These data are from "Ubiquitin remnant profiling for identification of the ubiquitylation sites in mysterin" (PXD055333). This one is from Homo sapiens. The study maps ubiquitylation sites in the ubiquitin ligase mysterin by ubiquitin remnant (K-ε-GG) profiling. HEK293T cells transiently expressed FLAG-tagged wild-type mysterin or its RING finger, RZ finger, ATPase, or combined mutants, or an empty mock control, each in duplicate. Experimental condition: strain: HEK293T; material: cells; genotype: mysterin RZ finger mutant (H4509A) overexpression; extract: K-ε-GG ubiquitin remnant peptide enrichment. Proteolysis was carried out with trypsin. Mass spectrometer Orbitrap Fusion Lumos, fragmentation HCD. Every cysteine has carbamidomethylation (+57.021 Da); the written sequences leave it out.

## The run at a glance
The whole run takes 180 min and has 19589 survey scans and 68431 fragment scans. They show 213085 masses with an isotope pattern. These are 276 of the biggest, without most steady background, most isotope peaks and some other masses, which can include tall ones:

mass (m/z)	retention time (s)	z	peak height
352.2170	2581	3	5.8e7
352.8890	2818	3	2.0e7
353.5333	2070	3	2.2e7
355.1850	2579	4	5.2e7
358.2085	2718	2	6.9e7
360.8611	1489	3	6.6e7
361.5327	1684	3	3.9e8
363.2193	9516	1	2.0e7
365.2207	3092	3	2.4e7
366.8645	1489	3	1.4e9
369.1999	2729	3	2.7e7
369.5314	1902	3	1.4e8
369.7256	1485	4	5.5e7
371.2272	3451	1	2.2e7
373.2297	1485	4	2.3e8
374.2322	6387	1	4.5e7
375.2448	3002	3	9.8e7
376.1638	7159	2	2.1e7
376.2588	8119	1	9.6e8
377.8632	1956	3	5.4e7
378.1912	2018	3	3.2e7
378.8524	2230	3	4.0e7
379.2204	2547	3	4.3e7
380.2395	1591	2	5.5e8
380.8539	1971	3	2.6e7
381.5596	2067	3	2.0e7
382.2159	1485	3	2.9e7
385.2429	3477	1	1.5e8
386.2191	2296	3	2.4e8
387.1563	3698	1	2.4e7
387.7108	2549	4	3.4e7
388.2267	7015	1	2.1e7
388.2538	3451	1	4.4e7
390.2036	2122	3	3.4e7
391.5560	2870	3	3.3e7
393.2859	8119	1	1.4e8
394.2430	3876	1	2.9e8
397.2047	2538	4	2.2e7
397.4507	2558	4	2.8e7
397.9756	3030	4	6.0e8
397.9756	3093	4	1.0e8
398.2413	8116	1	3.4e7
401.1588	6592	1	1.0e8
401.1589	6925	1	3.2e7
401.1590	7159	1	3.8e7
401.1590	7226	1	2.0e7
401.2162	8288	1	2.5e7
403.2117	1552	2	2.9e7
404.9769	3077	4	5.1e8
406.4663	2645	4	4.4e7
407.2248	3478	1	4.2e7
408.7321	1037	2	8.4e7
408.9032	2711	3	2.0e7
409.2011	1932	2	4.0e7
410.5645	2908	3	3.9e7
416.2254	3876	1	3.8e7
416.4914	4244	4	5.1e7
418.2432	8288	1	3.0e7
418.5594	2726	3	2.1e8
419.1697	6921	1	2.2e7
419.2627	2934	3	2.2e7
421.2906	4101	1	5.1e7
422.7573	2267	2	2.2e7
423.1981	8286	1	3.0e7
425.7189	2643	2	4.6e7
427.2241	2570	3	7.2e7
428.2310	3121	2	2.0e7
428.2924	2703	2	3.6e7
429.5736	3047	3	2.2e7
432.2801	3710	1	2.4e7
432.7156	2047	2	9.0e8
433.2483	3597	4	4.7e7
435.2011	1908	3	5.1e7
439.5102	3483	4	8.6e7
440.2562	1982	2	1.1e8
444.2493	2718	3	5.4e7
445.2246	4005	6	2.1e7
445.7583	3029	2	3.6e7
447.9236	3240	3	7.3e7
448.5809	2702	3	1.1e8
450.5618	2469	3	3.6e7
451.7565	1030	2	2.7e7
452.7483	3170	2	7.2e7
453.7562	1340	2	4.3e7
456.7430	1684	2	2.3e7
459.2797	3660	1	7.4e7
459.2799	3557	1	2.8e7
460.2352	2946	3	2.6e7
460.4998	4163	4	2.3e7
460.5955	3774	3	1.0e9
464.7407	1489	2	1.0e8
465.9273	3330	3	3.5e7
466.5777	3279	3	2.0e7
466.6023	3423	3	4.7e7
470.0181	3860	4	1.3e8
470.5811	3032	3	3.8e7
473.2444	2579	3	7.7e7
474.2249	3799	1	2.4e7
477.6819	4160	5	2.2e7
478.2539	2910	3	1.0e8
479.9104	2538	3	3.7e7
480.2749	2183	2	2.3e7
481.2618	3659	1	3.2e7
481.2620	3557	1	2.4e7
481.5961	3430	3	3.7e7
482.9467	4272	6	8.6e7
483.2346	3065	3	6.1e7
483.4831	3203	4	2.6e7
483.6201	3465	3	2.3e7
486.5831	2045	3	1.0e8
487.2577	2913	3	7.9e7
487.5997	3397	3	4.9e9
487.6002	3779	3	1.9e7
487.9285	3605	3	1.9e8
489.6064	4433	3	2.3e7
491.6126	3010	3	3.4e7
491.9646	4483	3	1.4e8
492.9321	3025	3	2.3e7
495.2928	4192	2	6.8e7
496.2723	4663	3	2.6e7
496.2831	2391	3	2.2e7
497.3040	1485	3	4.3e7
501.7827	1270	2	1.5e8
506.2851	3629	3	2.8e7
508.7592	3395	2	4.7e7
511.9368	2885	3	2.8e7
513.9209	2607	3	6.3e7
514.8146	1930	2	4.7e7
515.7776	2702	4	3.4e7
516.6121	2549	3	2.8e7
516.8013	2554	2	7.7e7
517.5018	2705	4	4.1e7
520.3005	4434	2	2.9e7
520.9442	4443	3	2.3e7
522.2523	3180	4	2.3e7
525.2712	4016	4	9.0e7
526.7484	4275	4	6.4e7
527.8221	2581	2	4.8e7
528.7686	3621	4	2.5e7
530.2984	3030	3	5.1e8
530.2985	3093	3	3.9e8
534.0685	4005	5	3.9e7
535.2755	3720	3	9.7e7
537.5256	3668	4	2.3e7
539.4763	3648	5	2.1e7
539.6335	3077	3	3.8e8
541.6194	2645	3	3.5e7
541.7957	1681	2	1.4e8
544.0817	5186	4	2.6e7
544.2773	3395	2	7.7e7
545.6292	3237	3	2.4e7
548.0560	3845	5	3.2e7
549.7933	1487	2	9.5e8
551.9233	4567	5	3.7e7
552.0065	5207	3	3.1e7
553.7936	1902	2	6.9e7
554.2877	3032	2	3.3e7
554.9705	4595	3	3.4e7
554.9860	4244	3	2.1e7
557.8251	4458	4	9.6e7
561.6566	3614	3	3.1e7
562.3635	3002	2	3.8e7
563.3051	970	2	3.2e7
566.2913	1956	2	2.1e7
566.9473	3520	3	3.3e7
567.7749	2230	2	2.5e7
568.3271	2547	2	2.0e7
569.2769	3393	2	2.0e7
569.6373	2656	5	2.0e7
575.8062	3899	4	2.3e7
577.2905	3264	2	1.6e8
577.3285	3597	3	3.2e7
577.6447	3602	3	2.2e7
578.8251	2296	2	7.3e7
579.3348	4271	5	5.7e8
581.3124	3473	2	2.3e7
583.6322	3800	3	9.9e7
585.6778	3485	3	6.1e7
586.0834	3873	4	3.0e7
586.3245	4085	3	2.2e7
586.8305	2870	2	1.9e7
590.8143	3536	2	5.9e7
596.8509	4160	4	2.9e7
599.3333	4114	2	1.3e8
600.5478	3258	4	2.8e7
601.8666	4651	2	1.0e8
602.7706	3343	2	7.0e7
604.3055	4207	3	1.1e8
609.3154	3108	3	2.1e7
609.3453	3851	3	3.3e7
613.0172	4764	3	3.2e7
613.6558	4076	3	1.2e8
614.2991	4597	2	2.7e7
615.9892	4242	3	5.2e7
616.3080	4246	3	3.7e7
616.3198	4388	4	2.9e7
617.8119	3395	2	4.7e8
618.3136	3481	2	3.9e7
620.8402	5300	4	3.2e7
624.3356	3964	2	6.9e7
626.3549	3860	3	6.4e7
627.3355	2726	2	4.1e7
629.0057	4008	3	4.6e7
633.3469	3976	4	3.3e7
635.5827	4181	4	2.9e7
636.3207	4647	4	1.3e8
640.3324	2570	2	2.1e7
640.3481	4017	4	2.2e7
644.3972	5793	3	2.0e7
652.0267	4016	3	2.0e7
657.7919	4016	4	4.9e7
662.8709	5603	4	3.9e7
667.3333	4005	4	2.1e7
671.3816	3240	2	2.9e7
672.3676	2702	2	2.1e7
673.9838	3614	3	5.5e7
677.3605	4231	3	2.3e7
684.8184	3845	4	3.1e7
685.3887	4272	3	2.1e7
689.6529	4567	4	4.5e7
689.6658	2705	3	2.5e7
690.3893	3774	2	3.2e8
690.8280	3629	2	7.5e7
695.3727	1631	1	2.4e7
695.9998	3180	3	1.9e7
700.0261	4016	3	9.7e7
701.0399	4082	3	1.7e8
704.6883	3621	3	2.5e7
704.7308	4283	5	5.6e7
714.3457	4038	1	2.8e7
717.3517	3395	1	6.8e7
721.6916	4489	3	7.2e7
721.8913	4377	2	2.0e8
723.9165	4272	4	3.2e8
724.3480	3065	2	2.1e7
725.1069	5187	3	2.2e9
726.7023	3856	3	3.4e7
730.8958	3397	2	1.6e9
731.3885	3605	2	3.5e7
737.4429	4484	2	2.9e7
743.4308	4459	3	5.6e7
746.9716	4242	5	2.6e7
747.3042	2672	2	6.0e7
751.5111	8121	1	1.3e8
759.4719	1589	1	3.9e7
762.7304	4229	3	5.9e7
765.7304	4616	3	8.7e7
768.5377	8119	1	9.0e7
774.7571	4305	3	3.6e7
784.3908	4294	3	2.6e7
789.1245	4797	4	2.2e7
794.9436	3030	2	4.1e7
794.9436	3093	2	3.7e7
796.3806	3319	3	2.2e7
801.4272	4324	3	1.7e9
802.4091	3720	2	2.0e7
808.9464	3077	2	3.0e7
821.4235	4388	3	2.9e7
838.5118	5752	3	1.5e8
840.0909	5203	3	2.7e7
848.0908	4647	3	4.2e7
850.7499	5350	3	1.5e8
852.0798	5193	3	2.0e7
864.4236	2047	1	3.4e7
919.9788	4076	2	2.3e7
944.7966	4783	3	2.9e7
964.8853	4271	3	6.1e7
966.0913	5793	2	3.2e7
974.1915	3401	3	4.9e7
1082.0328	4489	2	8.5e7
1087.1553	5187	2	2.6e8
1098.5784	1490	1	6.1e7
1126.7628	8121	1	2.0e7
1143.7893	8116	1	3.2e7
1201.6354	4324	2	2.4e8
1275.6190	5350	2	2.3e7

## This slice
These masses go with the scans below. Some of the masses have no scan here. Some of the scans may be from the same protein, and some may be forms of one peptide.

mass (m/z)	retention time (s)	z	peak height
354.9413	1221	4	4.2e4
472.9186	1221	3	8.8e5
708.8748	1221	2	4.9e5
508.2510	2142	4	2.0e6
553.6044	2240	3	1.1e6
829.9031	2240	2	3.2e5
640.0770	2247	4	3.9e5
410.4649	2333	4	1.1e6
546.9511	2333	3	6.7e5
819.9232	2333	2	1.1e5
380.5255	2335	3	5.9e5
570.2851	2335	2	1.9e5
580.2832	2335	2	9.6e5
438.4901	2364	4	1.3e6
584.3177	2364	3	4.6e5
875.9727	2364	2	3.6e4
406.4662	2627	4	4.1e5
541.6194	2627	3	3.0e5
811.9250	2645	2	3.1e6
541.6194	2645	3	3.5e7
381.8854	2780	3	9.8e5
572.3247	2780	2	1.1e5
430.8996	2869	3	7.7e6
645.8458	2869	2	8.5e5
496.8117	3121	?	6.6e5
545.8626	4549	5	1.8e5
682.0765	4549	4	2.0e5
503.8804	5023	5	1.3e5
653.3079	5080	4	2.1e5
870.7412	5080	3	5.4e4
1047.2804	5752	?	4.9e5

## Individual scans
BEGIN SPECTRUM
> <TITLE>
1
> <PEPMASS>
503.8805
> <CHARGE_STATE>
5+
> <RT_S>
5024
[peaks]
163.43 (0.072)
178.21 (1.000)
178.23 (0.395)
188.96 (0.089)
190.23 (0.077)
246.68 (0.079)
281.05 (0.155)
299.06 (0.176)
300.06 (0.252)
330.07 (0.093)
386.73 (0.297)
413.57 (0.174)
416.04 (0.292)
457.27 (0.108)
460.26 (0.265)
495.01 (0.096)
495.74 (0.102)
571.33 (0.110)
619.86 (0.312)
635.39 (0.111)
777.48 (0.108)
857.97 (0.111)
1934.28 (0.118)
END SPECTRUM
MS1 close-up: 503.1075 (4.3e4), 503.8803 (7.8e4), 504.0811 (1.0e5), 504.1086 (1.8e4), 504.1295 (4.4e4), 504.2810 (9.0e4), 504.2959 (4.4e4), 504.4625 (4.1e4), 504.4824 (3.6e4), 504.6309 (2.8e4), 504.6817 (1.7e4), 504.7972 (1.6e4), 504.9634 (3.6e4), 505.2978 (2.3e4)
Peak labels:
457.27  y6 2+
571.33  y8 2+ +DL
619.86  y9 2+ +P
413.57  y9 3+
635.39  b6
386.73  b7 2+ +H
460.26  b8 2+ +F
Possible identities:
* HAIISLHFPFNPDLHK(gg)VFIR (prob. 90%)
Protein: E3 ubiquitin-protein ligase RNF213 (RNF213, Q63HN8)

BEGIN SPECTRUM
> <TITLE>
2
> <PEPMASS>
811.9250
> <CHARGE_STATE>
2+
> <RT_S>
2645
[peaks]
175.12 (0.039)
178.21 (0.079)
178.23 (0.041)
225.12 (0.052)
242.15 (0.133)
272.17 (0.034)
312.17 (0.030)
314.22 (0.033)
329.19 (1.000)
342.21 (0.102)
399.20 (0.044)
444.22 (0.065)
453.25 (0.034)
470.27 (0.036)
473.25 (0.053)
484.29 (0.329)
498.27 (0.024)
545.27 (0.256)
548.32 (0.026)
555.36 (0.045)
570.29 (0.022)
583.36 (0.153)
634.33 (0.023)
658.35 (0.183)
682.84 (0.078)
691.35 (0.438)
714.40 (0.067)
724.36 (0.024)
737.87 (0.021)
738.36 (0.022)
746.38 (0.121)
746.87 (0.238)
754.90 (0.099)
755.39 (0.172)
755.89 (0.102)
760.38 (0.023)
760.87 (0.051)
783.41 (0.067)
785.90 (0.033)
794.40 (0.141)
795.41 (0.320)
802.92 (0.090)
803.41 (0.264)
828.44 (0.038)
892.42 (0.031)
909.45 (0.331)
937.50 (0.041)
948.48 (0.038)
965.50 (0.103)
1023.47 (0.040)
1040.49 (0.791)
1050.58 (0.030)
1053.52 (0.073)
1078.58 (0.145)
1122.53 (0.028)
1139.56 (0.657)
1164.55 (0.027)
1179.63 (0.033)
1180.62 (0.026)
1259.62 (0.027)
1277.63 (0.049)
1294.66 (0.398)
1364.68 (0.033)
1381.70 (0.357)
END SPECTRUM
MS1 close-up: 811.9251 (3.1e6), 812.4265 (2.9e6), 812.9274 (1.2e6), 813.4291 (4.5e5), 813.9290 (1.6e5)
Peak labels:
175.12  y1 +R
272.17  y2 +P
329.19  y3 +G
444.22  y4 +D
545.27  y5 +T
658.35  y6 +I
795.41  y7 +H
909.45  y8 +N
1040.49  y9 +M
1139.56  y10 +V
570.29  y10 2+
1381.70  y11 +K(gg)
691.35  y11 2+
242.15  b2 +LQ
484.29  b3 +K(gg)
583.36  b4 +V
714.40  b5 +M
828.44  b6 +N
965.50  b7 +H
1078.58  b8 +I
1179.63  b9 +T
1294.66  b10 +D
312.17  y3-NH3
892.42  y8-NH3
1023.47  y9-NH3
1122.53  y10-NH3
1364.68  y11-NH3
682.84  y11-NH3 2+
746.38  y12-H2O 2+
746.87  y12-NH3 2+
225.12  b2-NH3
948.48  b7-NH3
1277.63  b10-NH3
555.36  a4
937.50  a7
802.92  p-H2O 2+
803.41  p-NH3 2+
314.22  internal-K(gg)V-CO
342.21  internal-K(gg)V
470.27  internal-QK(gg)V
473.25  internal-K(gg)VM
Possible identities:
* LQK(gg)VMNHITDGPR (prob. 99%)
Protein: E3 ubiquitin-protein ligase RNF213 (RNF213, Q63HN8)

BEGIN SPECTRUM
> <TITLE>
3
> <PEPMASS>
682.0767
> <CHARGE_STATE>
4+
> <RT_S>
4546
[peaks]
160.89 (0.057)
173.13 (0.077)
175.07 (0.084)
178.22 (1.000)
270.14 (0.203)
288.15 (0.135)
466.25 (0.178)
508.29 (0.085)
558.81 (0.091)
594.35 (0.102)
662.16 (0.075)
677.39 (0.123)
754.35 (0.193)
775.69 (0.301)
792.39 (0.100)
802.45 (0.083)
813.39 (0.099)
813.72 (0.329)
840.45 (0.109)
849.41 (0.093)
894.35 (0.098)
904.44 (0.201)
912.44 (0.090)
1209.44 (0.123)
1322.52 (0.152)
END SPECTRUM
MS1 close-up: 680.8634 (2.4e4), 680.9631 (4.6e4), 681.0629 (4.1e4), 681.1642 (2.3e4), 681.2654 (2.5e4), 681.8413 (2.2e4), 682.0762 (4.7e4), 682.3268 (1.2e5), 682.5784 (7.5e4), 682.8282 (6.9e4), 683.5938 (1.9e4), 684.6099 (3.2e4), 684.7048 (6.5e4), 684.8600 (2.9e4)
Peak labels:
466.25  y4
594.35  y5 +K
904.44  y7 +YM(ox)
775.69  y19 3+
813.39  y20 3+ +L
175.07  b2 +SS
288.15  b3 +L
677.39  y6-CH4SO
840.45  y7-CH4SO
270.14  b3-H2O
Possible identities:
* SSLLGSGDWHQYYDIVYM(ox)KPHGR (prob. 90%)
Protein: E3 ubiquitin-protein ligase RNF213 (RNF213, Q63HN8)

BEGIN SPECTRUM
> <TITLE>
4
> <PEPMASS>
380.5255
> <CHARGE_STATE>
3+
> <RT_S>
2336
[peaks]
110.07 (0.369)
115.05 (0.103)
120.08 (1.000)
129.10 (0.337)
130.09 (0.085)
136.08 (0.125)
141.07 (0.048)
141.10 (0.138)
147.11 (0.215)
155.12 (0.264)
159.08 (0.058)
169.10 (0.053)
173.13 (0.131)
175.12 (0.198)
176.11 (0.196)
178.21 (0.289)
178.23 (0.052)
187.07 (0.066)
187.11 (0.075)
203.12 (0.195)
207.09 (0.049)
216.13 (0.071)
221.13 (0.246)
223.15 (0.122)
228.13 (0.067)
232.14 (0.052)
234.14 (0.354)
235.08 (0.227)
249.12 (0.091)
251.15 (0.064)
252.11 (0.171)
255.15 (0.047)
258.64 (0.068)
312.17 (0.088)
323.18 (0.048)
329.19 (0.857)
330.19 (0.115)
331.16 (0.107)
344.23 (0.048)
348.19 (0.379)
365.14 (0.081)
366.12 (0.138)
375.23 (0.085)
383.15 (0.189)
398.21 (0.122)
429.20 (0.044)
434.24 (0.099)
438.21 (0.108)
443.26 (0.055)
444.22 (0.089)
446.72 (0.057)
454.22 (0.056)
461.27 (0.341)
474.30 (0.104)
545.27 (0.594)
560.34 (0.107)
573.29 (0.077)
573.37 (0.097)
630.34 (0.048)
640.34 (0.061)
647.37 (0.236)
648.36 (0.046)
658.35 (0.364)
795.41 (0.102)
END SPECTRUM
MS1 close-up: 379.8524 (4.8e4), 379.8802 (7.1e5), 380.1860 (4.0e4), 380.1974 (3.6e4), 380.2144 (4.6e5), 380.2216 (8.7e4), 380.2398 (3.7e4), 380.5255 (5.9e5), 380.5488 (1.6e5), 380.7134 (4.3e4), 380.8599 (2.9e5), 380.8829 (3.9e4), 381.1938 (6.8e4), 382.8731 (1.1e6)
Relative to scan 2, this peptide measures about 483.28 Da lighter. Recurring here: that scan's y1, y3, y4, y5, y6 and y7.
Peak labels:
175.12  y1 +R
329.19  y3 +GP
444.22  y4 +D
545.27  y5 +T
658.35  y6 +I
795.41  y7 +H
398.21  y7 2+
255.15  y2-NH3
312.17  y3-NH3
640.34  y6-H2O
446.72  y8-NH3 2+
203.12  a2
383.15  internal-MNH
110.07  H immonium
Possible identities:
* VMNHITDGPR (prob. 99%)
Protein: E3 ubiquitin-protein ligase RNF213 (RNF213, Q63HN8)

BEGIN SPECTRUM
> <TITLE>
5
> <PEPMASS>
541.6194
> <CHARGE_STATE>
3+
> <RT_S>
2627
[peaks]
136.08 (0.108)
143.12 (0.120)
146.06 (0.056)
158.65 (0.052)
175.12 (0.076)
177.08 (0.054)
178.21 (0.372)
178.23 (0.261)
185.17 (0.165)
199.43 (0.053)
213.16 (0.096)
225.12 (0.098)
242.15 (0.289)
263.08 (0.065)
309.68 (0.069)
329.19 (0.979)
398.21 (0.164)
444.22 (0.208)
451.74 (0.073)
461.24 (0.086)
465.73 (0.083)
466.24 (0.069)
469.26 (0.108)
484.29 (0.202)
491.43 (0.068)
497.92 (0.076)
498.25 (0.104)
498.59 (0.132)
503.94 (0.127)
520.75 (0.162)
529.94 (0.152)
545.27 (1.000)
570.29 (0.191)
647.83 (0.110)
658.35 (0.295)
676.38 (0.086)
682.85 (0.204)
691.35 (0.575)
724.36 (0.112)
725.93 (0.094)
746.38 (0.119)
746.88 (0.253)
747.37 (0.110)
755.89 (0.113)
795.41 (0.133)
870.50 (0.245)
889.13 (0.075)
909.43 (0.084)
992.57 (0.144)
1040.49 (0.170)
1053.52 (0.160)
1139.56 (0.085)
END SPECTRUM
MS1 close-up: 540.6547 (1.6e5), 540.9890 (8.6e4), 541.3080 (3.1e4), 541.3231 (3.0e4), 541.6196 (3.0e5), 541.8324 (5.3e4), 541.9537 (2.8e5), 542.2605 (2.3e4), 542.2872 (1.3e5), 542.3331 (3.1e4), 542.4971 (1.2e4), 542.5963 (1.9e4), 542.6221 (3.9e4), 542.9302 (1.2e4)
The same neutral mass as scan 2, in a different charge state and at about the same time. The peaks in common include that scan's y4, y5, y6, y7, y9, y10, y10 2+ and y11 2+.
Peak labels:
175.12  y1 +R
329.19  y3 +GP
444.22  y4 +D
545.27  y5 +T
658.35  y6 +I
795.41  y7 +H
398.21  y7 2+
1040.49  y9 +MN
520.75  y9 2+
1139.56  y10 +V
570.29  y10 2+
691.35  y11 2+ +K(gg)
461.24  y11 3+
242.15  b2 +LQ
484.29  b3 +K(gg)
647.83  b10 2+
682.85  y11-NH3 2+
746.38  y12-H2O 2+
746.88  y12-NH3 2+
225.12  b2-NH3
466.24  internal-NHIT
Possible identities:
* LQK(gg)VMNHITDGPR (prob. 99%)
Protein: E3 ubiquitin-protein ligase RNF213 (RNF213, Q63HN8)

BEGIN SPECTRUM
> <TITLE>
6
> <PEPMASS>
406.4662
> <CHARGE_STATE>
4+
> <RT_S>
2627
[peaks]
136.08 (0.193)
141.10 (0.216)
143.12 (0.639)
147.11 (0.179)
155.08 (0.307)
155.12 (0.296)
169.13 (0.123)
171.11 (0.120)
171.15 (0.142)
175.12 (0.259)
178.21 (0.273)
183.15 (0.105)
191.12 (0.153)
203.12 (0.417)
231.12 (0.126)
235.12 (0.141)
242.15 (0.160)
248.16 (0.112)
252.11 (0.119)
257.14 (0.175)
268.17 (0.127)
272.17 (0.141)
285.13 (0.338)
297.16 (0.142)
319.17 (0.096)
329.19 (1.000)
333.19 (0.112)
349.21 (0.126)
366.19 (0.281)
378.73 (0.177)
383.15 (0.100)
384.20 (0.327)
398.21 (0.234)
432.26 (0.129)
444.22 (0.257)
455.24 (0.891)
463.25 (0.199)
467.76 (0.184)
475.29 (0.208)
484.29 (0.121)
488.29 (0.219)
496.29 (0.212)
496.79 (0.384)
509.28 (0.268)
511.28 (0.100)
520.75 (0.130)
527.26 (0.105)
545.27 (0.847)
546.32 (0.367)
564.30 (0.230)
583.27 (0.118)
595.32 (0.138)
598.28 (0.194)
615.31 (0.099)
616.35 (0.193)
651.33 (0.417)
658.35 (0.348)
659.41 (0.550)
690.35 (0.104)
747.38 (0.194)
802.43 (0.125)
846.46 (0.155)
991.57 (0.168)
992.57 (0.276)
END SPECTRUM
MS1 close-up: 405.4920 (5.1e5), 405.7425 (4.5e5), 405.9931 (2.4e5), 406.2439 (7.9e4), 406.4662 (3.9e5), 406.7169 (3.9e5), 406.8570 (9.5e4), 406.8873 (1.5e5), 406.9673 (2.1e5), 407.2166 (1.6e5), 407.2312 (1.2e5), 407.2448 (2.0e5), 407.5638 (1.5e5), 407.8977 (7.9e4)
Same neutral mass as scan 2, in a different charge state and at about the same time. Shared peaks include scan 2's b2, b3, y1, y2, y3, y4, y5 and y6.
Peak labels:
175.12  y1 +R
272.17  y2 +P
329.19  y3 +G
444.22  y4 +D
545.27  y5 +T
658.35  y6 +I
398.21  y7 2+ +H
520.75  y9 2+ +MN
242.15  b2 +LQ
484.29  b3 +K(gg)
527.26  y5-H2O
383.15  internal-MNH
Possible identities:
* LQK(gg)VMNHITDGPR (prob. 99%)
Protein: E3 ubiquitin-protein ligase RNF213 (RNF213, Q63HN8)

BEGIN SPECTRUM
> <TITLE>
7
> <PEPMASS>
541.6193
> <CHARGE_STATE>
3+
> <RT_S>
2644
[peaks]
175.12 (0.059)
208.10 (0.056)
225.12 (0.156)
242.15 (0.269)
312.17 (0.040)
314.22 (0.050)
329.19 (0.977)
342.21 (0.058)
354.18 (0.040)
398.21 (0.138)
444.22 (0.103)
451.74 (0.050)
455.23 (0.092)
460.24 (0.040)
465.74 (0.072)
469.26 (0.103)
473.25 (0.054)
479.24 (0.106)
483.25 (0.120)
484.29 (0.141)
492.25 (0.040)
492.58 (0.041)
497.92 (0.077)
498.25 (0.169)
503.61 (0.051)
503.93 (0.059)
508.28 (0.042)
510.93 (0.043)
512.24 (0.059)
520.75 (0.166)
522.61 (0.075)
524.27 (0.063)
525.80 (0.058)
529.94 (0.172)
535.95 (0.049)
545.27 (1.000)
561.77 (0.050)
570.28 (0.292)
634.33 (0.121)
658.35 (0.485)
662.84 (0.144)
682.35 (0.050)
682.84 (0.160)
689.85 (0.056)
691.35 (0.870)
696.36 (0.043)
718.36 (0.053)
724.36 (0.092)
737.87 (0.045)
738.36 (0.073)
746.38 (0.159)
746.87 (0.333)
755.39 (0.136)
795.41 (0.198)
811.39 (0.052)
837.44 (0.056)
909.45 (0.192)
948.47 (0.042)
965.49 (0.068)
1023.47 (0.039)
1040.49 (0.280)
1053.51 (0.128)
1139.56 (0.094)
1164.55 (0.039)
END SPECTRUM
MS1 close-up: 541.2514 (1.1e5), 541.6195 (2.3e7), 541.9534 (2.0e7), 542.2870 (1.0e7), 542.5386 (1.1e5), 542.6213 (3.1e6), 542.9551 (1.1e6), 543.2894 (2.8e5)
The same precursor as scan 5 and at about the same time. Shared peaks include scan 5's y6, y7, y7 2+, y9, y9 2+, y10, y10 2+ and y11 2+.
Peak labels:
175.12  y1 +R
329.19  y3 +GP
444.22  y4 +D
545.27  y5 +T
658.35  y6 +I
795.41  y7 +H
398.21  y7 2+
909.45  y8 +N
455.23  y8 2+
1040.49  y9 +M
520.75  y9 2+
1139.56  y10 +V
570.28  y10 2+
691.35  y11 2+ +K(gg)
755.39  y12 2+ +Q
242.15  b2 +LQ
484.29  b3 +K(gg)
965.49  b7
483.25  b7 2+
312.17  y3-NH3
1023.47  y9-NH3
512.24  y9-NH3 2+
561.77  y10-NH3 2+
682.35  y11-H2O 2+
682.84  y11-NH3 2+
746.38  y12-H2O 2+
746.87  y12-NH3 2+
225.12  b2-NH3
948.47  b7-NH3
535.95  p-NH3 3+
314.22  internal-K(gg)V-CO
342.21  internal-K(gg)V
473.25  internal-K(gg)VM
Possible identities:
* LQK(gg)VMNHITDGPR (prob. 99%)
Protein: E3 ubiquitin-protein ligase RNF213 (RNF213, Q63HN8)

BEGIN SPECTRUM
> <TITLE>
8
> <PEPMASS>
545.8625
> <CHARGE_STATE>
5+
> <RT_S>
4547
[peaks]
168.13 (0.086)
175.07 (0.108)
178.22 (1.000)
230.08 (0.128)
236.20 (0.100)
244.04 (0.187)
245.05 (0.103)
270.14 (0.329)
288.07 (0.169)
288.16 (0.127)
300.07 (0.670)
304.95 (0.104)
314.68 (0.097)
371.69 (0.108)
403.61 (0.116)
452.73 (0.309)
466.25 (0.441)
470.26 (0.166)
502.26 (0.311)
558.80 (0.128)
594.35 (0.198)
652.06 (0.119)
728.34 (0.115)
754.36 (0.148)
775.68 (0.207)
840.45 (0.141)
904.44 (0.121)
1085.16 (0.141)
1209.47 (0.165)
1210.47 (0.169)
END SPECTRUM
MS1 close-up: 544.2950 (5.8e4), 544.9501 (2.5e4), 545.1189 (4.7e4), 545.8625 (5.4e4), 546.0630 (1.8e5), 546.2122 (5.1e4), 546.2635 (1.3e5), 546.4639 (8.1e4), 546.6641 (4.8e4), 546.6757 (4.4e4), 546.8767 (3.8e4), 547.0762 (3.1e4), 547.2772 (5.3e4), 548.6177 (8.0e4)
Same neutral mass as scan 3, at another charge and at about the same time. The peaks in common include scan 3's b2, b3, y4, y5, y7 and y19 3+.
Peak labels:
466.25  y4
594.35  y5 +K
904.44  y7 +YM(ox)
452.73  y7 2+
502.26  y8 2+ +V
558.80  y9 2+ +I
775.68  y19 3+
175.07  b2 +SS
288.16  b3 +L
840.45  y7-CH4SO
470.26  y8-CH4SO 2+
270.14  b3-H2O
Possible identities:
* SSLLGSGDWHQYYDIVYM(ox)KPHGR (prob. 90%)
Protein: E3 ubiquitin-protein ligase RNF213 (RNF213, Q63HN8)

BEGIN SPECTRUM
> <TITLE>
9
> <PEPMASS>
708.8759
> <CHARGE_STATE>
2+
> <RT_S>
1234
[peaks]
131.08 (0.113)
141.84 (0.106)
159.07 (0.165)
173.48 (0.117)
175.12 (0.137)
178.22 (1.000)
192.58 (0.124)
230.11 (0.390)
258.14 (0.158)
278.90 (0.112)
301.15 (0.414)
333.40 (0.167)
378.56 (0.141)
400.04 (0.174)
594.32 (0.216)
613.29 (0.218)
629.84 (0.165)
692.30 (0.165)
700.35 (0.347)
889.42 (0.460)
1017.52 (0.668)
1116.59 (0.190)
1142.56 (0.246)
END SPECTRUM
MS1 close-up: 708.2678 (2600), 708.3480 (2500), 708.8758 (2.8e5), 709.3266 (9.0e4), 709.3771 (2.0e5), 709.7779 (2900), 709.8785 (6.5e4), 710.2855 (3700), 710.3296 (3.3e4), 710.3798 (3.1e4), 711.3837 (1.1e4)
Peak labels:
889.42  y6
1017.52  y7 +K
1116.59  y8 +V
594.32  y9 2+ +A
629.84  y10 2+ +A
159.07  b2 +SA
230.11  b3 +A
301.15  b4 +A
1142.56  b10
258.14  y2-NH3
131.08  a2
700.35  p-NH3 2+
Possible identities:
* SAAAVKNEK(gg)EQK (prob. 95%)
Protein: E3 ubiquitin-protein ligase RNF213 (RNF213, Q63HN8)

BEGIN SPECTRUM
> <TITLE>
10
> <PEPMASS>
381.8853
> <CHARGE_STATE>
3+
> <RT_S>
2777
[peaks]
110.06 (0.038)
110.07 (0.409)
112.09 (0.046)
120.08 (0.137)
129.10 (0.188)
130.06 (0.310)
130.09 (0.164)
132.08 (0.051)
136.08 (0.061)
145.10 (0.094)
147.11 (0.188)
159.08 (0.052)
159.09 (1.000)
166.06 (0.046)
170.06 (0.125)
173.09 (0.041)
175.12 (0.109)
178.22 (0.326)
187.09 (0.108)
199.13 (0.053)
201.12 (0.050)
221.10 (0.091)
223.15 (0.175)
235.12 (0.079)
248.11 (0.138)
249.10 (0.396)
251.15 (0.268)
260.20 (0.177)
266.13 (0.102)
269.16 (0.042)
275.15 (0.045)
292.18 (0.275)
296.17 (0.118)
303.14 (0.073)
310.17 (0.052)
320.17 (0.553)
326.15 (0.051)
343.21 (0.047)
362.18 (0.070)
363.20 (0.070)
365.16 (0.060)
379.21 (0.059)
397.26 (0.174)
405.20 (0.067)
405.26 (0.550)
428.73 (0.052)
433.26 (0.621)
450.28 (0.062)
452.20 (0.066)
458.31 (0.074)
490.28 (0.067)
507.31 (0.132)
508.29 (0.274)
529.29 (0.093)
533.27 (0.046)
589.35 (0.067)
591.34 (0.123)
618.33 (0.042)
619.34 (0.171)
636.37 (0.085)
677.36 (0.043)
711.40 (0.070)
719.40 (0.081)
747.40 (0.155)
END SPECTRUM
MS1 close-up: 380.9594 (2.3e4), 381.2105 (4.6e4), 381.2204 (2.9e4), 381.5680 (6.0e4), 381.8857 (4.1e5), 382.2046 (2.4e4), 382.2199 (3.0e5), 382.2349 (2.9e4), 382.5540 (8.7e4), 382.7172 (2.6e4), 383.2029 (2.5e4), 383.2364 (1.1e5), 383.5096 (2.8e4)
Peak labels:
147.11  y1 +K
260.20  y2 +L
397.26  y3 +H
199.13  y3 2+
711.40  y5 +WQ
320.17  b2 +RY
433.26  b3 +L
619.34  b4 +W
310.17  b4 2+
747.40  b5 +Q
129.10  y1-H2O
130.09  y1-NH3
507.31  y4-H2O
508.29  y4-NH3
303.14  b2-NH3
292.18  a2
405.26  a3
591.34  a4
719.40  a5
223.15  internal-HL-CO
251.15  internal-HL
266.13  internal-QH
379.21  internal-QHL
452.20  internal-WQH
110.07  H immonium
112.09  R-NH3 immonium
136.08  Y immonium
159.09  W immonium
Possible identities:
* RYLWQHLK (prob. 99%)
Protein: E3 ubiquitin-protein ligase RNF213 (RNF213, Q63HN8)

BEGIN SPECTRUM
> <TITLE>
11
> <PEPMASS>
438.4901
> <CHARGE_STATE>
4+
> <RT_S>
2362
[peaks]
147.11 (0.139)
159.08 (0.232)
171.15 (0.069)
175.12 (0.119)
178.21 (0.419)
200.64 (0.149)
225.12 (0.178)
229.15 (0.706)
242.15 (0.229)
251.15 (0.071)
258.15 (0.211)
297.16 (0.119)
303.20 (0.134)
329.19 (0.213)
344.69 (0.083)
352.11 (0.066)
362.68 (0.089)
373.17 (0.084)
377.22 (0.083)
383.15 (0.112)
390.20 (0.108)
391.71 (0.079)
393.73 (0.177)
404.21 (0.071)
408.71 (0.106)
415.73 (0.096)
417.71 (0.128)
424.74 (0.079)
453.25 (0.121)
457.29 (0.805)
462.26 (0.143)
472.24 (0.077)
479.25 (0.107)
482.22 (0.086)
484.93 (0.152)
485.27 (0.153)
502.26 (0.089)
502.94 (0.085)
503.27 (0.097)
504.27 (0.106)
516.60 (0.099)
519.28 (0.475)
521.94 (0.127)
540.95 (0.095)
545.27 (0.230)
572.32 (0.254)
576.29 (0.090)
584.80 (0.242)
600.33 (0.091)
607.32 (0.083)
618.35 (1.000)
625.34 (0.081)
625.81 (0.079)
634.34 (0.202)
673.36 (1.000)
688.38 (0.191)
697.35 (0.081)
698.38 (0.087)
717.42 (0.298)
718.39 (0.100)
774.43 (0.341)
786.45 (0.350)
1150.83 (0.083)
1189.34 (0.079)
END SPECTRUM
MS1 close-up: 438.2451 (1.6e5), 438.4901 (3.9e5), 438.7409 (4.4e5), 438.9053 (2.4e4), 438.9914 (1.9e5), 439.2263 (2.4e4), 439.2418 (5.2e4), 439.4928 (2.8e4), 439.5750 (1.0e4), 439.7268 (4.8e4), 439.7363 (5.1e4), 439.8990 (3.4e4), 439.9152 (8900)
Relative to scan 5, this peptide measures about 128.09 Da heavier. Shared peaks include that scan's b2. Shifted by that mass, divided by the ion's charge: that scan's y3 to 457.29 (y4 here), y4 to 572.32 (y5 here), y5 to 673.36 (y6 here), y6 to 786.45 (y7 here), y7 2+ to 462.26 (y8 2+ here).
Peak labels:
147.11  y1 +K
200.64  y3 2+ +PR
457.29  y4 +G
229.15  y4 2+
572.32  y5 +D
673.36  y6 +T
225.12  y6 3+
786.45  y7 +I
393.73  y7 2+
462.26  y8 2+ +H
519.28  y9 2+ +N
584.80  y10 2+ +M
390.20  y10 3+
634.34  y11 2+ +V
242.15  b2 +LQ
453.25  y8-H2O 2+
576.29  y10-NH3 2+
625.34  y11-H2O 2+
625.81  y11-NH3 2+
251.15  internal-HI
383.15  internal-MNH
482.22  internal-VMNH
Possible identities:
* LQK(gg)VMNHITDGPRK (prob. 99%)
Protein: E3 ubiquitin-protein ligase RNF213 (RNF213, Q63HN8)

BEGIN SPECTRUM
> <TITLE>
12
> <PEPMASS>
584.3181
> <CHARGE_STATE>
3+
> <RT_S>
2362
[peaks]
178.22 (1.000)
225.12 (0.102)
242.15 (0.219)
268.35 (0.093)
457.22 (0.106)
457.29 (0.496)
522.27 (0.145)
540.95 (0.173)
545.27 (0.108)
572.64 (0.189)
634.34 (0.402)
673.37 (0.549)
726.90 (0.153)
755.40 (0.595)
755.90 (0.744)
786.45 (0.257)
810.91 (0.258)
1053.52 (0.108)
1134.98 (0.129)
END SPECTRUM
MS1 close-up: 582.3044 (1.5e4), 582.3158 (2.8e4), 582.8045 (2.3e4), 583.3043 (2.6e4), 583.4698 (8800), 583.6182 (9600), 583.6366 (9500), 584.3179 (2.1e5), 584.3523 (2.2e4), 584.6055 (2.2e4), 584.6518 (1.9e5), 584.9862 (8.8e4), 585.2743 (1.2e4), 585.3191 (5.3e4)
The same neutral mass as scan 11, at another charge and at about the same time. The peaks in common include scan 11's b2, y4, y6, y7 and y11 2+.
Peak labels:
457.29  y4
673.37  y6 +TD
786.45  y7 +I
634.34  y11 2+
755.40  y12 2+ +K(gg)
242.15  b2 +LQ
810.91  y13-NH3 2+
225.12  b2-NH3
755.90  y12 2+ 13C
Possible identities:
* LQK(gg)VMNHITDGPRK (prob. 90%)
Protein: E3 ubiquitin-protein ligase RNF213 (RNF213, Q63HN8)

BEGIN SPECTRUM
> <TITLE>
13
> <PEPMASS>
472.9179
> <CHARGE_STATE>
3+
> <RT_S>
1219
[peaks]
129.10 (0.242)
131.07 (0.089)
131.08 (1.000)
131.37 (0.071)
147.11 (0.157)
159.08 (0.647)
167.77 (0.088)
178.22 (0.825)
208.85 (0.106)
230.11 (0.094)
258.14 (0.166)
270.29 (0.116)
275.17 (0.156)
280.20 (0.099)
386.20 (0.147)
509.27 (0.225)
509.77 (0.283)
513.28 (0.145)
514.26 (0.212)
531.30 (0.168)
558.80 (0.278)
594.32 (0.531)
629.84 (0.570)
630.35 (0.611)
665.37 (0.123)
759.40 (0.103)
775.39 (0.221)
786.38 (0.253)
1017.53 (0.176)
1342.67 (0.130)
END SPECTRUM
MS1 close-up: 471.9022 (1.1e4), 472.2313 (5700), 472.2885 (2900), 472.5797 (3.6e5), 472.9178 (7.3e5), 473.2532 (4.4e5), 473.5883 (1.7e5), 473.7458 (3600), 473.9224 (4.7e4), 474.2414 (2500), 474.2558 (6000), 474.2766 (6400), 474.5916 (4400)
Same neutral mass as scan 9, in a different charge state and at about the same time. A modification may sit on another residue here, which would move the fragments between the two sites. Recurring here: that scan's b2, b3, y7, y9 2+ and y10 2+.
Peak labels:
147.11  y1 +K
275.17  y2 +Q
775.39  y6
1017.53  y7 +K(gg)
509.27  y7 2+
558.80  y8 2+ +V
594.32  y9 2+ +A
629.84  y10 2+ +A
665.37  y11 2+ +A
159.08  b2 +SA
230.11  b3 +A
129.10  y1-H2O
258.14  y2-NH3
386.20  y3-H2O
131.08  a2
509.77  y7 2+ 13C
630.35  y10 2+ 13C
Possible identities:
* SAAAVK(gg)NEKEQK (prob. 90%)
* SAAAVKNEK(gg)EQK (prob. 5%)
These differ only in where the modification sits.
Protein: E3 ubiquitin-protein ligase RNF213 (RNF213, Q63HN8)

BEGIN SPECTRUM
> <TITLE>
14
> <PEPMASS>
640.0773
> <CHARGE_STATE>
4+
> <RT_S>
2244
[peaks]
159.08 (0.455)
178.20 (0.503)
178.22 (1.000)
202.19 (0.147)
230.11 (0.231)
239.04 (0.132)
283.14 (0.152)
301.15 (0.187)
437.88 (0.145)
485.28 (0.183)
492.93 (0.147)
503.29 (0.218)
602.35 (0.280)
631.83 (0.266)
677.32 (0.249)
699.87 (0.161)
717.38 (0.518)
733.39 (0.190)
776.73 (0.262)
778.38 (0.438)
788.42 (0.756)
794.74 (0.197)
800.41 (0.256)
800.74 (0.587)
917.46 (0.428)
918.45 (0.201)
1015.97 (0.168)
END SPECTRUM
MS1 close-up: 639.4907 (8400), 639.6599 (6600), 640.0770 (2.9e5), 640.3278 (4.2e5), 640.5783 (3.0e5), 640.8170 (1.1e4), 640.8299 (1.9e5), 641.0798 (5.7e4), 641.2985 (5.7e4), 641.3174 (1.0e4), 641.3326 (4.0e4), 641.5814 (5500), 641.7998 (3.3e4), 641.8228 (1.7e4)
Peak labels:
503.29  y4
602.35  y5 +V
717.38  y6 +D
788.42  y7 +A
917.46  y8 +E
677.32  y16 3+
776.73  y19 3+ +AVK
800.41  y20 3+ +A
159.08  b2 +SA
230.11  b3 +A
301.15  b4 +A
699.87  b12 2+
485.28  y4-H2O
283.14  b4-H2O
800.74  y20 3+ 13C
Possible identities:
* SAAAVKNEKEQK(gg)NQEADVQEVK (prob. 45%)
* SAAAVK(gg)NEKEQKNQEADVQEVK (prob. 25%)
* SAAAVKNEK(gg)EQKNQEADVQEVK (prob. 20%)
These differ only in where the modification sits.
Protein: E3 ubiquitin-protein ligase RNF213 (RNF213, Q63HN8)

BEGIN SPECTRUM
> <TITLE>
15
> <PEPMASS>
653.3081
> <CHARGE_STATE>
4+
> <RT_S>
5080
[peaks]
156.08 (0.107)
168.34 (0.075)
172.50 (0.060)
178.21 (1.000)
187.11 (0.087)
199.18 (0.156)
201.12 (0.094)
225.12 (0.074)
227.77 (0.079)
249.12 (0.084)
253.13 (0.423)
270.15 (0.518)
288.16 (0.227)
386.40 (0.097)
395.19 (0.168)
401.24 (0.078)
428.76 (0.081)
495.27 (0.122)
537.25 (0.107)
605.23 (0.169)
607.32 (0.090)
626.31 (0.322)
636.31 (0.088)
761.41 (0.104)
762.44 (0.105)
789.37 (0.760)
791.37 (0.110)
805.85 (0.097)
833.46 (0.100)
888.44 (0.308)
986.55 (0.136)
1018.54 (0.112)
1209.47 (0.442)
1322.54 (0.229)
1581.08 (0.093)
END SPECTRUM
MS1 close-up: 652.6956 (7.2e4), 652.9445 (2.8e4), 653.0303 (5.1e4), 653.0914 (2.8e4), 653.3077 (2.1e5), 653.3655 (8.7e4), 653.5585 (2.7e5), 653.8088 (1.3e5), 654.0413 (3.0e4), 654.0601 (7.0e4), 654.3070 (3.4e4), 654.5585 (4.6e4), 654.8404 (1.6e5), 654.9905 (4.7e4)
Relative to scan 8, the neutral mass is about 115.07 Da lighter. Recurring here: that scan's b3. Shifted by that mass, divided by the ion's charge: that scan's y7 to 789.37 (y5 here), y7 2+ to 395.19 (y5 2+ here).
Peak labels:
156.08  y1 +H
253.13  y2 +P
495.27  y3 +K(gg)
626.31  y4 +M
789.37  y5 +Y
395.19  y5 2+
888.44  y6 +V
288.16  b3 +SSL
401.24  b4 +L
270.15  b3-H2O
201.12  internal-SL
537.25  internal-YMK(gg)
Possible identities:
* SSLLGSGDWHQYYDIVYMK(gg)PH (prob. 90%)
Protein: E3 ubiquitin-protein ligase RNF213 (RNF213, Q63HN8)

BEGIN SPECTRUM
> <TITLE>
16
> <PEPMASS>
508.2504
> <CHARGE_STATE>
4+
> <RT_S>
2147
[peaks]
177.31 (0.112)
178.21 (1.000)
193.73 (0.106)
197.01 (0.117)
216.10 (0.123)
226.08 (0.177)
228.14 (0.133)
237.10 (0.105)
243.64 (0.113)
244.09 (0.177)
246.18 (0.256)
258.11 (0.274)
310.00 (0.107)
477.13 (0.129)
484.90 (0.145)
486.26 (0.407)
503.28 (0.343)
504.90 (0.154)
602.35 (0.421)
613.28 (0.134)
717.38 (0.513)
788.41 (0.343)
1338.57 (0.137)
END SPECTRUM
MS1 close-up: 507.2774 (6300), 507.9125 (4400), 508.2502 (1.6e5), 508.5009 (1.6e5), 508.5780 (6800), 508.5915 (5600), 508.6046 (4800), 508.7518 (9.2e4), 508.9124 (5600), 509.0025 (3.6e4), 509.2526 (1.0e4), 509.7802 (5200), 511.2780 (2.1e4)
Peak labels:
246.18  y2 +VK
503.28  y4 +QE
602.35  y5 +V
717.38  y6 +D
788.41  y7 +A
244.09  b2 +NE
486.26  y4-NH3
226.08  b2-H2O
216.10  a2
228.14  internal-VQ
258.11  internal-EQ
Possible identities:
* NEK(gg)EQKNQEADVQEVK (prob. 50%)
* NEKEQK(gg)NQEADVQEVK (prob. 40%)
These differ only in where the modification sits.
Protein: E3 ubiquitin-protein ligase RNF213 (RNF213, Q63HN8)

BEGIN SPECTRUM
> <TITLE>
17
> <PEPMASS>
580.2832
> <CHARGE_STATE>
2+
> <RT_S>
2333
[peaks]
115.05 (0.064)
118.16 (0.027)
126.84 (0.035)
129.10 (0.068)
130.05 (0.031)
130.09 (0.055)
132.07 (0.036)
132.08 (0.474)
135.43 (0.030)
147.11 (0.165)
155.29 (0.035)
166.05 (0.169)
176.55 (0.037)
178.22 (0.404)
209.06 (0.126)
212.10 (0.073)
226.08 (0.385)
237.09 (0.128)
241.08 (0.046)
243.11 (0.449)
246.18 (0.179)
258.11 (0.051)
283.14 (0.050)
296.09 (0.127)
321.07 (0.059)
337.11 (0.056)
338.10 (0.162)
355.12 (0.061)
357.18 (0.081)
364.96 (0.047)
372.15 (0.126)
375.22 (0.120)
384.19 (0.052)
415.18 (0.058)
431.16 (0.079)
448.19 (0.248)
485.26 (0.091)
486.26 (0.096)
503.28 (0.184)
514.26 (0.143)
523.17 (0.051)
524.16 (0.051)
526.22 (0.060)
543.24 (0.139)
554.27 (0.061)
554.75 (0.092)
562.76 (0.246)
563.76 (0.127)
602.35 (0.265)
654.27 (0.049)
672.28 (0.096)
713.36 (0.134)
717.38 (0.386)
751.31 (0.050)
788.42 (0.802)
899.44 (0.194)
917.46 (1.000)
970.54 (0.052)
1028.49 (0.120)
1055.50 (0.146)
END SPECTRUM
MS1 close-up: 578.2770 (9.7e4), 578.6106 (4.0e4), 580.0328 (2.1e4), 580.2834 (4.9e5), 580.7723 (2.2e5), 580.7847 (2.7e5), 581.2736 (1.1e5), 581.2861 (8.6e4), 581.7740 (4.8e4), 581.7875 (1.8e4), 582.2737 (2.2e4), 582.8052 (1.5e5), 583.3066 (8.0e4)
Peak labels:
147.11  y1 +K
246.18  y2 +V
375.22  y3 +E
503.28  y4 +Q
602.35  y5 +V
717.38  y6 +D
788.42  y7 +A
917.46  y8 +E
243.11  b2 +NQ
372.15  b3 +E
129.10  y1-H2O
130.09  y1-NH3
486.26  y4-NH3
899.44  y8-H2O
1028.49  y9-NH3
514.26  y9-H2O 2+
226.08  b2-NH3
355.12  b3-NH3
258.11  internal-QE
415.18  internal-EADV
Possible identities:
* NQEADVQEVK (prob. 99%)
Protein: E3 ubiquitin-protein ligase RNF213 (RNF213, Q63HN8)

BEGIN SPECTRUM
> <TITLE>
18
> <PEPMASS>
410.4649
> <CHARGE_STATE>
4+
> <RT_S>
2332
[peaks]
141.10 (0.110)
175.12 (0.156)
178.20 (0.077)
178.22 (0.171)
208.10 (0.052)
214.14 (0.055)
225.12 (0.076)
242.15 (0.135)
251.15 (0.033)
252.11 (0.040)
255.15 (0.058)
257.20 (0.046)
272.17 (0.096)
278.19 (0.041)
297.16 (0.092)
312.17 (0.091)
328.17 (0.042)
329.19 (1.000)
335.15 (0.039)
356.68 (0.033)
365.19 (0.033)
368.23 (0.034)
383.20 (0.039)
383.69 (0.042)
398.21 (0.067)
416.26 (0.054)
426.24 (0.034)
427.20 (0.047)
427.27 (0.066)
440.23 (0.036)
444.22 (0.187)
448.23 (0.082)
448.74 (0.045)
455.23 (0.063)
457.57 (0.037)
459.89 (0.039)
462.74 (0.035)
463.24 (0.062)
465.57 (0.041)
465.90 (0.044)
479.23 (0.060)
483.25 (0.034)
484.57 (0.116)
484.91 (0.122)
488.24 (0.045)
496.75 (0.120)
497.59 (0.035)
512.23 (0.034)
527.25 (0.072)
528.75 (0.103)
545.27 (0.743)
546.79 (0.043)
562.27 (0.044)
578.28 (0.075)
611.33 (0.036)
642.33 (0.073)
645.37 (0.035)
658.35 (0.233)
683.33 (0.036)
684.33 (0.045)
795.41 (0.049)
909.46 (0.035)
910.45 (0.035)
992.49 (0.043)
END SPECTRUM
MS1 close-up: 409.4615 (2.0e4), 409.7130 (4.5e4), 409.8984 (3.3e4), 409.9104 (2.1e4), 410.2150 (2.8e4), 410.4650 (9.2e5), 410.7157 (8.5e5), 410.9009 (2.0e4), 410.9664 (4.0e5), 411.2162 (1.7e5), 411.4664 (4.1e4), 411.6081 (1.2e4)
Relative to scan 5, the neutral mass is about 15.99 Da heavier. Shared peaks include scan 5's b2, y1, y3, y4, y5, y6, y7 and y7 2+. Shifted by that mass, divided by the ion's charge: scan 5's y9 2+ to 528.75, y10 2+ to 578.28.
Peak labels:
175.12  y1 +R
272.17  y2 +P
329.19  y3 +G
444.22  y4 +D
545.27  y5 +T
658.35  y6 +I
795.41  y7 +H
398.21  y7 2+
455.23  y8 2+ +N
528.75  y9 2+ +M(ox)
578.28  y10 2+ +V
242.15  b2 +LQ
255.15  y2-NH3
312.17  y3-NH3
527.25  y5-H2O
992.49  y9-CH4SO
496.75  y9-CH4SO 2+
225.12  b2-NH3
251.15  internal-HI
252.11  internal-NH
365.19  internal-NHI
512.23  internal-M(ox)NHI
Possible identities:
* LQK(gg)VM(ox)NHITDGPR (prob. 99%)
Protein: E3 ubiquitin-protein ligase RNF213 (RNF213, Q63HN8)

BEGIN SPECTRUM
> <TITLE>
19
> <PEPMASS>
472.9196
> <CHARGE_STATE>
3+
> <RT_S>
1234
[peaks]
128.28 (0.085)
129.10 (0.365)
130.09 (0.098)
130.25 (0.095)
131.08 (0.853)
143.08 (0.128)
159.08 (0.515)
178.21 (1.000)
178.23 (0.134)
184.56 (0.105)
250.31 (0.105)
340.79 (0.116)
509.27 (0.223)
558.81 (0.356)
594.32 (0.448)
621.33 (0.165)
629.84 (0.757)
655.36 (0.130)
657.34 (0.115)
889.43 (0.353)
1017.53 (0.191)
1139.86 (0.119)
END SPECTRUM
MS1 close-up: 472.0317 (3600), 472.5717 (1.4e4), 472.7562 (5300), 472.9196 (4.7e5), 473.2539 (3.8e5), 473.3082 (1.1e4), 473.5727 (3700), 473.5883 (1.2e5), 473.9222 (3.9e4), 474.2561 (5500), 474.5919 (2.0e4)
Same neutral mass as scan 9, in a different charge state and at about the same time. Shared peaks include scan 9's b2, y6, y7, y9 2+ and y10 2+.
Peak labels:
889.43  y6
1017.53  y7 +K
509.27  y7 2+
558.81  y8 2+ +V
594.32  y9 2+ +A
629.84  y10 2+ +A
159.08  b2 +SA
129.10  y1-H2O
130.09  y1-NH3
621.33  y10-NH3 2+
131.08  a2
143.08  internal-AA
Possible identities:
* SAAAVKNEK(gg)EQK (prob. 80%)
* SAAAVK(gg)NEKEQK (prob. 5%)
These differ only in where the modification sits.
Protein: E3 ubiquitin-protein ligase RNF213 (RNF213, Q63HN8)

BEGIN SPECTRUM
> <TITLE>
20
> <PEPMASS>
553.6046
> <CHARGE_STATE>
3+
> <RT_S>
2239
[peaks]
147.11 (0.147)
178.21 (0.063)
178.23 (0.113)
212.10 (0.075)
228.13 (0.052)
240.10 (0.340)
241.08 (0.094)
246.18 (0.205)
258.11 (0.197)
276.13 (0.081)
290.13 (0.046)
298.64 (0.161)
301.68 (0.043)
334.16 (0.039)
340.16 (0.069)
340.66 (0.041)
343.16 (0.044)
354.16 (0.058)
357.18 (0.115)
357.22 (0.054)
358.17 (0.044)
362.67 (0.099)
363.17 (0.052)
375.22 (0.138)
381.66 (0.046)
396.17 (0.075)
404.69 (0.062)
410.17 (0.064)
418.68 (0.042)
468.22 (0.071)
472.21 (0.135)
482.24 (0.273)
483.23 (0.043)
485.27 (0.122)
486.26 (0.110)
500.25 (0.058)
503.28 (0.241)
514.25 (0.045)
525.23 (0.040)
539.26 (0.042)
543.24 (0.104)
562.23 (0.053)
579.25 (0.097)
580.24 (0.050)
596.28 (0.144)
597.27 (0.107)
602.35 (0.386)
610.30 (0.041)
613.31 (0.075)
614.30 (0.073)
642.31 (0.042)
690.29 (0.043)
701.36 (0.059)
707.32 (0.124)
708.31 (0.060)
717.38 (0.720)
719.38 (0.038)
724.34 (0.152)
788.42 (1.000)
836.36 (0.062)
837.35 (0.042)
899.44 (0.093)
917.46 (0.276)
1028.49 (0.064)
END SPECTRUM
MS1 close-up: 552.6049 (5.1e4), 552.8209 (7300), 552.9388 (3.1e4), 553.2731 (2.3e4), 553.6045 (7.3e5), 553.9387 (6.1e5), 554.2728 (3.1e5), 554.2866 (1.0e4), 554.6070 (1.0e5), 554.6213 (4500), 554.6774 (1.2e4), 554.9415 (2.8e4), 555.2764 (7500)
Relative to scan 17, the neutral mass is about 499.24 Da heavier. Shared peaks include that scan's y1, y2, y3, y4, y5, y6, y7 and y8.
Peak labels:
147.11  y1 +K
246.18  y2 +V
375.22  y3 +E
503.28  y4 +Q
602.35  y5 +V
301.68  y5 2+
717.38  y6 +D
788.42  y7 +A
917.46  y8 +E
258.11  b2 +EQ
500.25  b3 +K(gg)
707.32  b11 2+
485.27  y4-H2O
486.26  y4-NH3
899.44  y8-H2O
1028.49  y9-NH3
514.25  y9-H2O 2+
240.10  b2-H2O
241.08  b2-NH3
482.24  b3-H2O
596.28  b4-H2O
597.27  b4-NH3
298.64  b4-H2O 2+
724.34  b5-H2O
362.67  b5-H2O 2+
363.17  b5-NH3 2+
228.13  internal-VQ
343.16  internal-DVQ
357.18  internal-VQE
472.21  internal-DVQE
613.31  internal-QK(gg)NQ
Possible identities:
* EQK(gg)NQEADVQEVK (prob. 99%)
Protein: E3 ubiquitin-protein ligase RNF213 (RNF213, Q63HN8)

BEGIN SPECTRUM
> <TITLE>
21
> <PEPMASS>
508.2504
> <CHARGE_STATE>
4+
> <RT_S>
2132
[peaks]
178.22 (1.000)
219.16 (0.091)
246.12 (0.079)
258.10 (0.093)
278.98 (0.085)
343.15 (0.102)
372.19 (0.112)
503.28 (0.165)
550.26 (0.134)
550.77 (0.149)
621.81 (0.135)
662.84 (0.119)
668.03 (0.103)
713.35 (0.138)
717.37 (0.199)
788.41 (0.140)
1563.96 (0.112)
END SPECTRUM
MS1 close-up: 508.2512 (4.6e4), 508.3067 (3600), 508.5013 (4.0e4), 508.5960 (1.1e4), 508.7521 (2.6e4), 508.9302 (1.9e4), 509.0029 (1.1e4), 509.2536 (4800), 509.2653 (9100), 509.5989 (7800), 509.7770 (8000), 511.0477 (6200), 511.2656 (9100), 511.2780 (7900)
Compared with scan 20, this peptide measures about 371.18 Da heavier. Recurring here: that scan's y4, y6 and y7.
Peak labels:
503.28  y4
717.37  y6 +DV
788.41  y7 +A
372.19  b3 +NEK
Possible identities:
* NEKEQK(gg)NQEADVQEVK (prob. 60%)
* NEK(gg)EQKNQEADVQEVK (prob. 30%)
These differ only in where the modification sits.
Protein: E3 ubiquitin-protein ligase RNF213 (RNF213, Q63HN8)

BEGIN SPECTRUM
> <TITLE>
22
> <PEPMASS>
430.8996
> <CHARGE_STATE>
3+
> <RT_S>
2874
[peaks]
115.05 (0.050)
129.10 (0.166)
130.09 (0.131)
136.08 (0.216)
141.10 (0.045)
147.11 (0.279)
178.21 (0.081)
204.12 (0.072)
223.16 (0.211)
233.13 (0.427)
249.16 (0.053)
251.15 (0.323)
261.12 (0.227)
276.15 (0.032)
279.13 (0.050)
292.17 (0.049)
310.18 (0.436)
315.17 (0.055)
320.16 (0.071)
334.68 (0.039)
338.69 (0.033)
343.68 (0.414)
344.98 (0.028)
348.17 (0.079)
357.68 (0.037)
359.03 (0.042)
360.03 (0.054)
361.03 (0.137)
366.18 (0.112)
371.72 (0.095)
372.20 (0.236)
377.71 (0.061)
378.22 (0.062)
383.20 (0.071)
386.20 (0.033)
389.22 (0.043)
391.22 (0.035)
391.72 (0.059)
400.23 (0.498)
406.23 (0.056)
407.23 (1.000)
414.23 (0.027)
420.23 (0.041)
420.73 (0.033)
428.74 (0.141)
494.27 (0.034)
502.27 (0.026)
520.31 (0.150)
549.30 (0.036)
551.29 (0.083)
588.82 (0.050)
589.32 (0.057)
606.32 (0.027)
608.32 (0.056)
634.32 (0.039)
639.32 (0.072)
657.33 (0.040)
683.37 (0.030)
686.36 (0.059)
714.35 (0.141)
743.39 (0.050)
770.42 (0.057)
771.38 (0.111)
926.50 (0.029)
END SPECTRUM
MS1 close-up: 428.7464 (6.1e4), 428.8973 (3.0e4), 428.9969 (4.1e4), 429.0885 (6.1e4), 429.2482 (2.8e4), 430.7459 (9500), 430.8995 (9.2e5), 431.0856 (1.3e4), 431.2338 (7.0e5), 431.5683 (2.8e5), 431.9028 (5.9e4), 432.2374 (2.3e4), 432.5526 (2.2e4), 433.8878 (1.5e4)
Peak labels:
147.11  y1 +K
310.18  y2 +Y
407.23  y3 +P
204.12  y3 2+
520.31  y4 +I
683.37  y5 +Y
251.15  b2 +HL
366.18  b3 +D
608.32  b4 +K(gg)
771.38  b5 +Y
386.20  b5 2+
129.10  y1-H2O
130.09  y1-NH3
292.17  y2-H2O
389.22  y3-H2O
348.17  b3-H2O
223.16  a2
743.39  a5
233.13  internal-PY-CO
261.12  internal-PY
634.32  internal-LDK(gg)Y
136.08  Y immonium
Possible identities:
* HLDK(gg)YIPYK (prob. 99%)
Protein: E3 ubiquitin-protein ligase RNF213 (RNF213, Q63HN8)

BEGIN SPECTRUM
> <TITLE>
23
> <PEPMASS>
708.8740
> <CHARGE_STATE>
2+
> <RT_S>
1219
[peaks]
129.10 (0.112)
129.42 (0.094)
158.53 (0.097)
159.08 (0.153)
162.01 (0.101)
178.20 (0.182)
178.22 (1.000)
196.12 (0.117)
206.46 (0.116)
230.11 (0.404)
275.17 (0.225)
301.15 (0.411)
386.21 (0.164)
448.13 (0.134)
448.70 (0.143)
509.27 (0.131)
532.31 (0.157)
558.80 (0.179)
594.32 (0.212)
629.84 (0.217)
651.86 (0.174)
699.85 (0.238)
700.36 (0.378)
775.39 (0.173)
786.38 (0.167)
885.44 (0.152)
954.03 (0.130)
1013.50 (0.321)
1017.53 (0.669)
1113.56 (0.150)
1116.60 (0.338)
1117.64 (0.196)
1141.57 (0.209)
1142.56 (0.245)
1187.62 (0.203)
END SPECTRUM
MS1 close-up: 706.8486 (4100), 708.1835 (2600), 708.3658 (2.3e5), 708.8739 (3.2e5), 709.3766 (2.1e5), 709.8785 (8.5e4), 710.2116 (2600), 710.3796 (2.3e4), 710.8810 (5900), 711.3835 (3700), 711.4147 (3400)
The same neutral mass as scan 13, in a different charge state and at about the same time. The peaks in common include that scan's b3, y2, y6, y7, y7 2+, y8 2+, y9 2+ and y10 2+.
Peak labels:
275.17  y2 +QK
532.31  y4 +KE
775.39  y6 +NE
1017.53  y7 +K(gg)
509.27  y7 2+
1116.60  y8 +V
558.80  y8 2+
1187.62  y9 +A
594.32  y9 2+
629.84  y10 2+ +A
159.08  b2 +SA
230.11  b3 +A
301.15  b4 +A
885.44  b8
1142.56  b10 +KE
129.10  y1-H2O
386.21  y3-H2O
700.36  p-NH3 2+
Possible identities:
* SAAAVK(gg)NEKEQK (prob. 99%)
Protein: E3 ubiquitin-protein ligase RNF213 (RNF213, Q63HN8)

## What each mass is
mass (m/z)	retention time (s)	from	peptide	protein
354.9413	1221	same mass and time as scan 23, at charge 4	SAAAVK(gg)NEKEQK	RNF213
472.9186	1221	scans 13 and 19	SAAAVK(gg)NEKEQK (site uncertain)	RNF213
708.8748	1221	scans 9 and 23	SAAAVK(gg)NEKEQK	RNF213
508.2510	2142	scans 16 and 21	NEKEQK(gg)NQEADVQEVK (site uncertain)	RNF213
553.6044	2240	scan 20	EQK(gg)NQEADVQEVK	RNF213
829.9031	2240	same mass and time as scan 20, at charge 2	EQK(gg)NQEADVQEVK	RNF213
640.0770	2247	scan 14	SAAAVKNEKEQK(gg)NQEADVQEVK (site uncertain)	RNF213
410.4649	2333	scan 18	LQK(gg)VM(ox)NHITDGPR	RNF213
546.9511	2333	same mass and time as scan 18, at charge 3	LQK(gg)VM(ox)NHITDGPR	RNF213
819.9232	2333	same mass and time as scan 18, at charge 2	LQK(gg)VM(ox)NHITDGPR	RNF213
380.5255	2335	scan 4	VMNHITDGPR	RNF213
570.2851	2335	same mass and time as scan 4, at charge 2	VMNHITDGPR	RNF213
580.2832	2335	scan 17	NQEADVQEVK	RNF213
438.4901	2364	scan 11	LQK(gg)VMNHITDGPRK	RNF213
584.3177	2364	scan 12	LQK(gg)VMNHITDGPRK	RNF213
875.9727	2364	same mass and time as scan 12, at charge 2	LQK(gg)VMNHITDGPRK	RNF213
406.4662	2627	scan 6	LQK(gg)VMNHITDGPR	RNF213
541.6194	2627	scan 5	LQK(gg)VMNHITDGPR	RNF213
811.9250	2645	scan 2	LQK(gg)VMNHITDGPR	RNF213
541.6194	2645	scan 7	LQK(gg)VMNHITDGPR	RNF213
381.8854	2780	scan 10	RYLWQHLK	RNF213
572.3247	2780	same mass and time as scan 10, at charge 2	RYLWQHLK	RNF213
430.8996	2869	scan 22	HLDK(gg)YIPYK	RNF213
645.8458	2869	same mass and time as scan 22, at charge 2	HLDK(gg)YIPYK	RNF213
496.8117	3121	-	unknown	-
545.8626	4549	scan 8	SSLLGSGDWHQYYDIVYM(ox)KPHGR	RNF213
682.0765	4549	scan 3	SSLLGSGDWHQYYDIVYM(ox)KPHGR	RNF213
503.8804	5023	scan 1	HAIISLHFPFNPDLHK(gg)VFIR	RNF213
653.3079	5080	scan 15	SSLLGSGDWHQYYDIVYMK(gg)PH	RNF213
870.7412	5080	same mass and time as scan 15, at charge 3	SSLLGSGDWHQYYDIVYMK(gg)PH	RNF213
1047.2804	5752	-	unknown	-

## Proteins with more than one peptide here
- Scans 1, 2, 3, 4, 5, 6, 7, 8, 9, 10, 11, 12, 13, 14, 15, 16, 17, 18, 19, 20, 21, 22 and 23: 13 peptides of E3 ubiquitin-protein ligase RNF213 (RNF213, Q63HN8). These scans cover residues 348-369, 384-403, 443-451, 484-520 and 588-595 of its 5207 residues.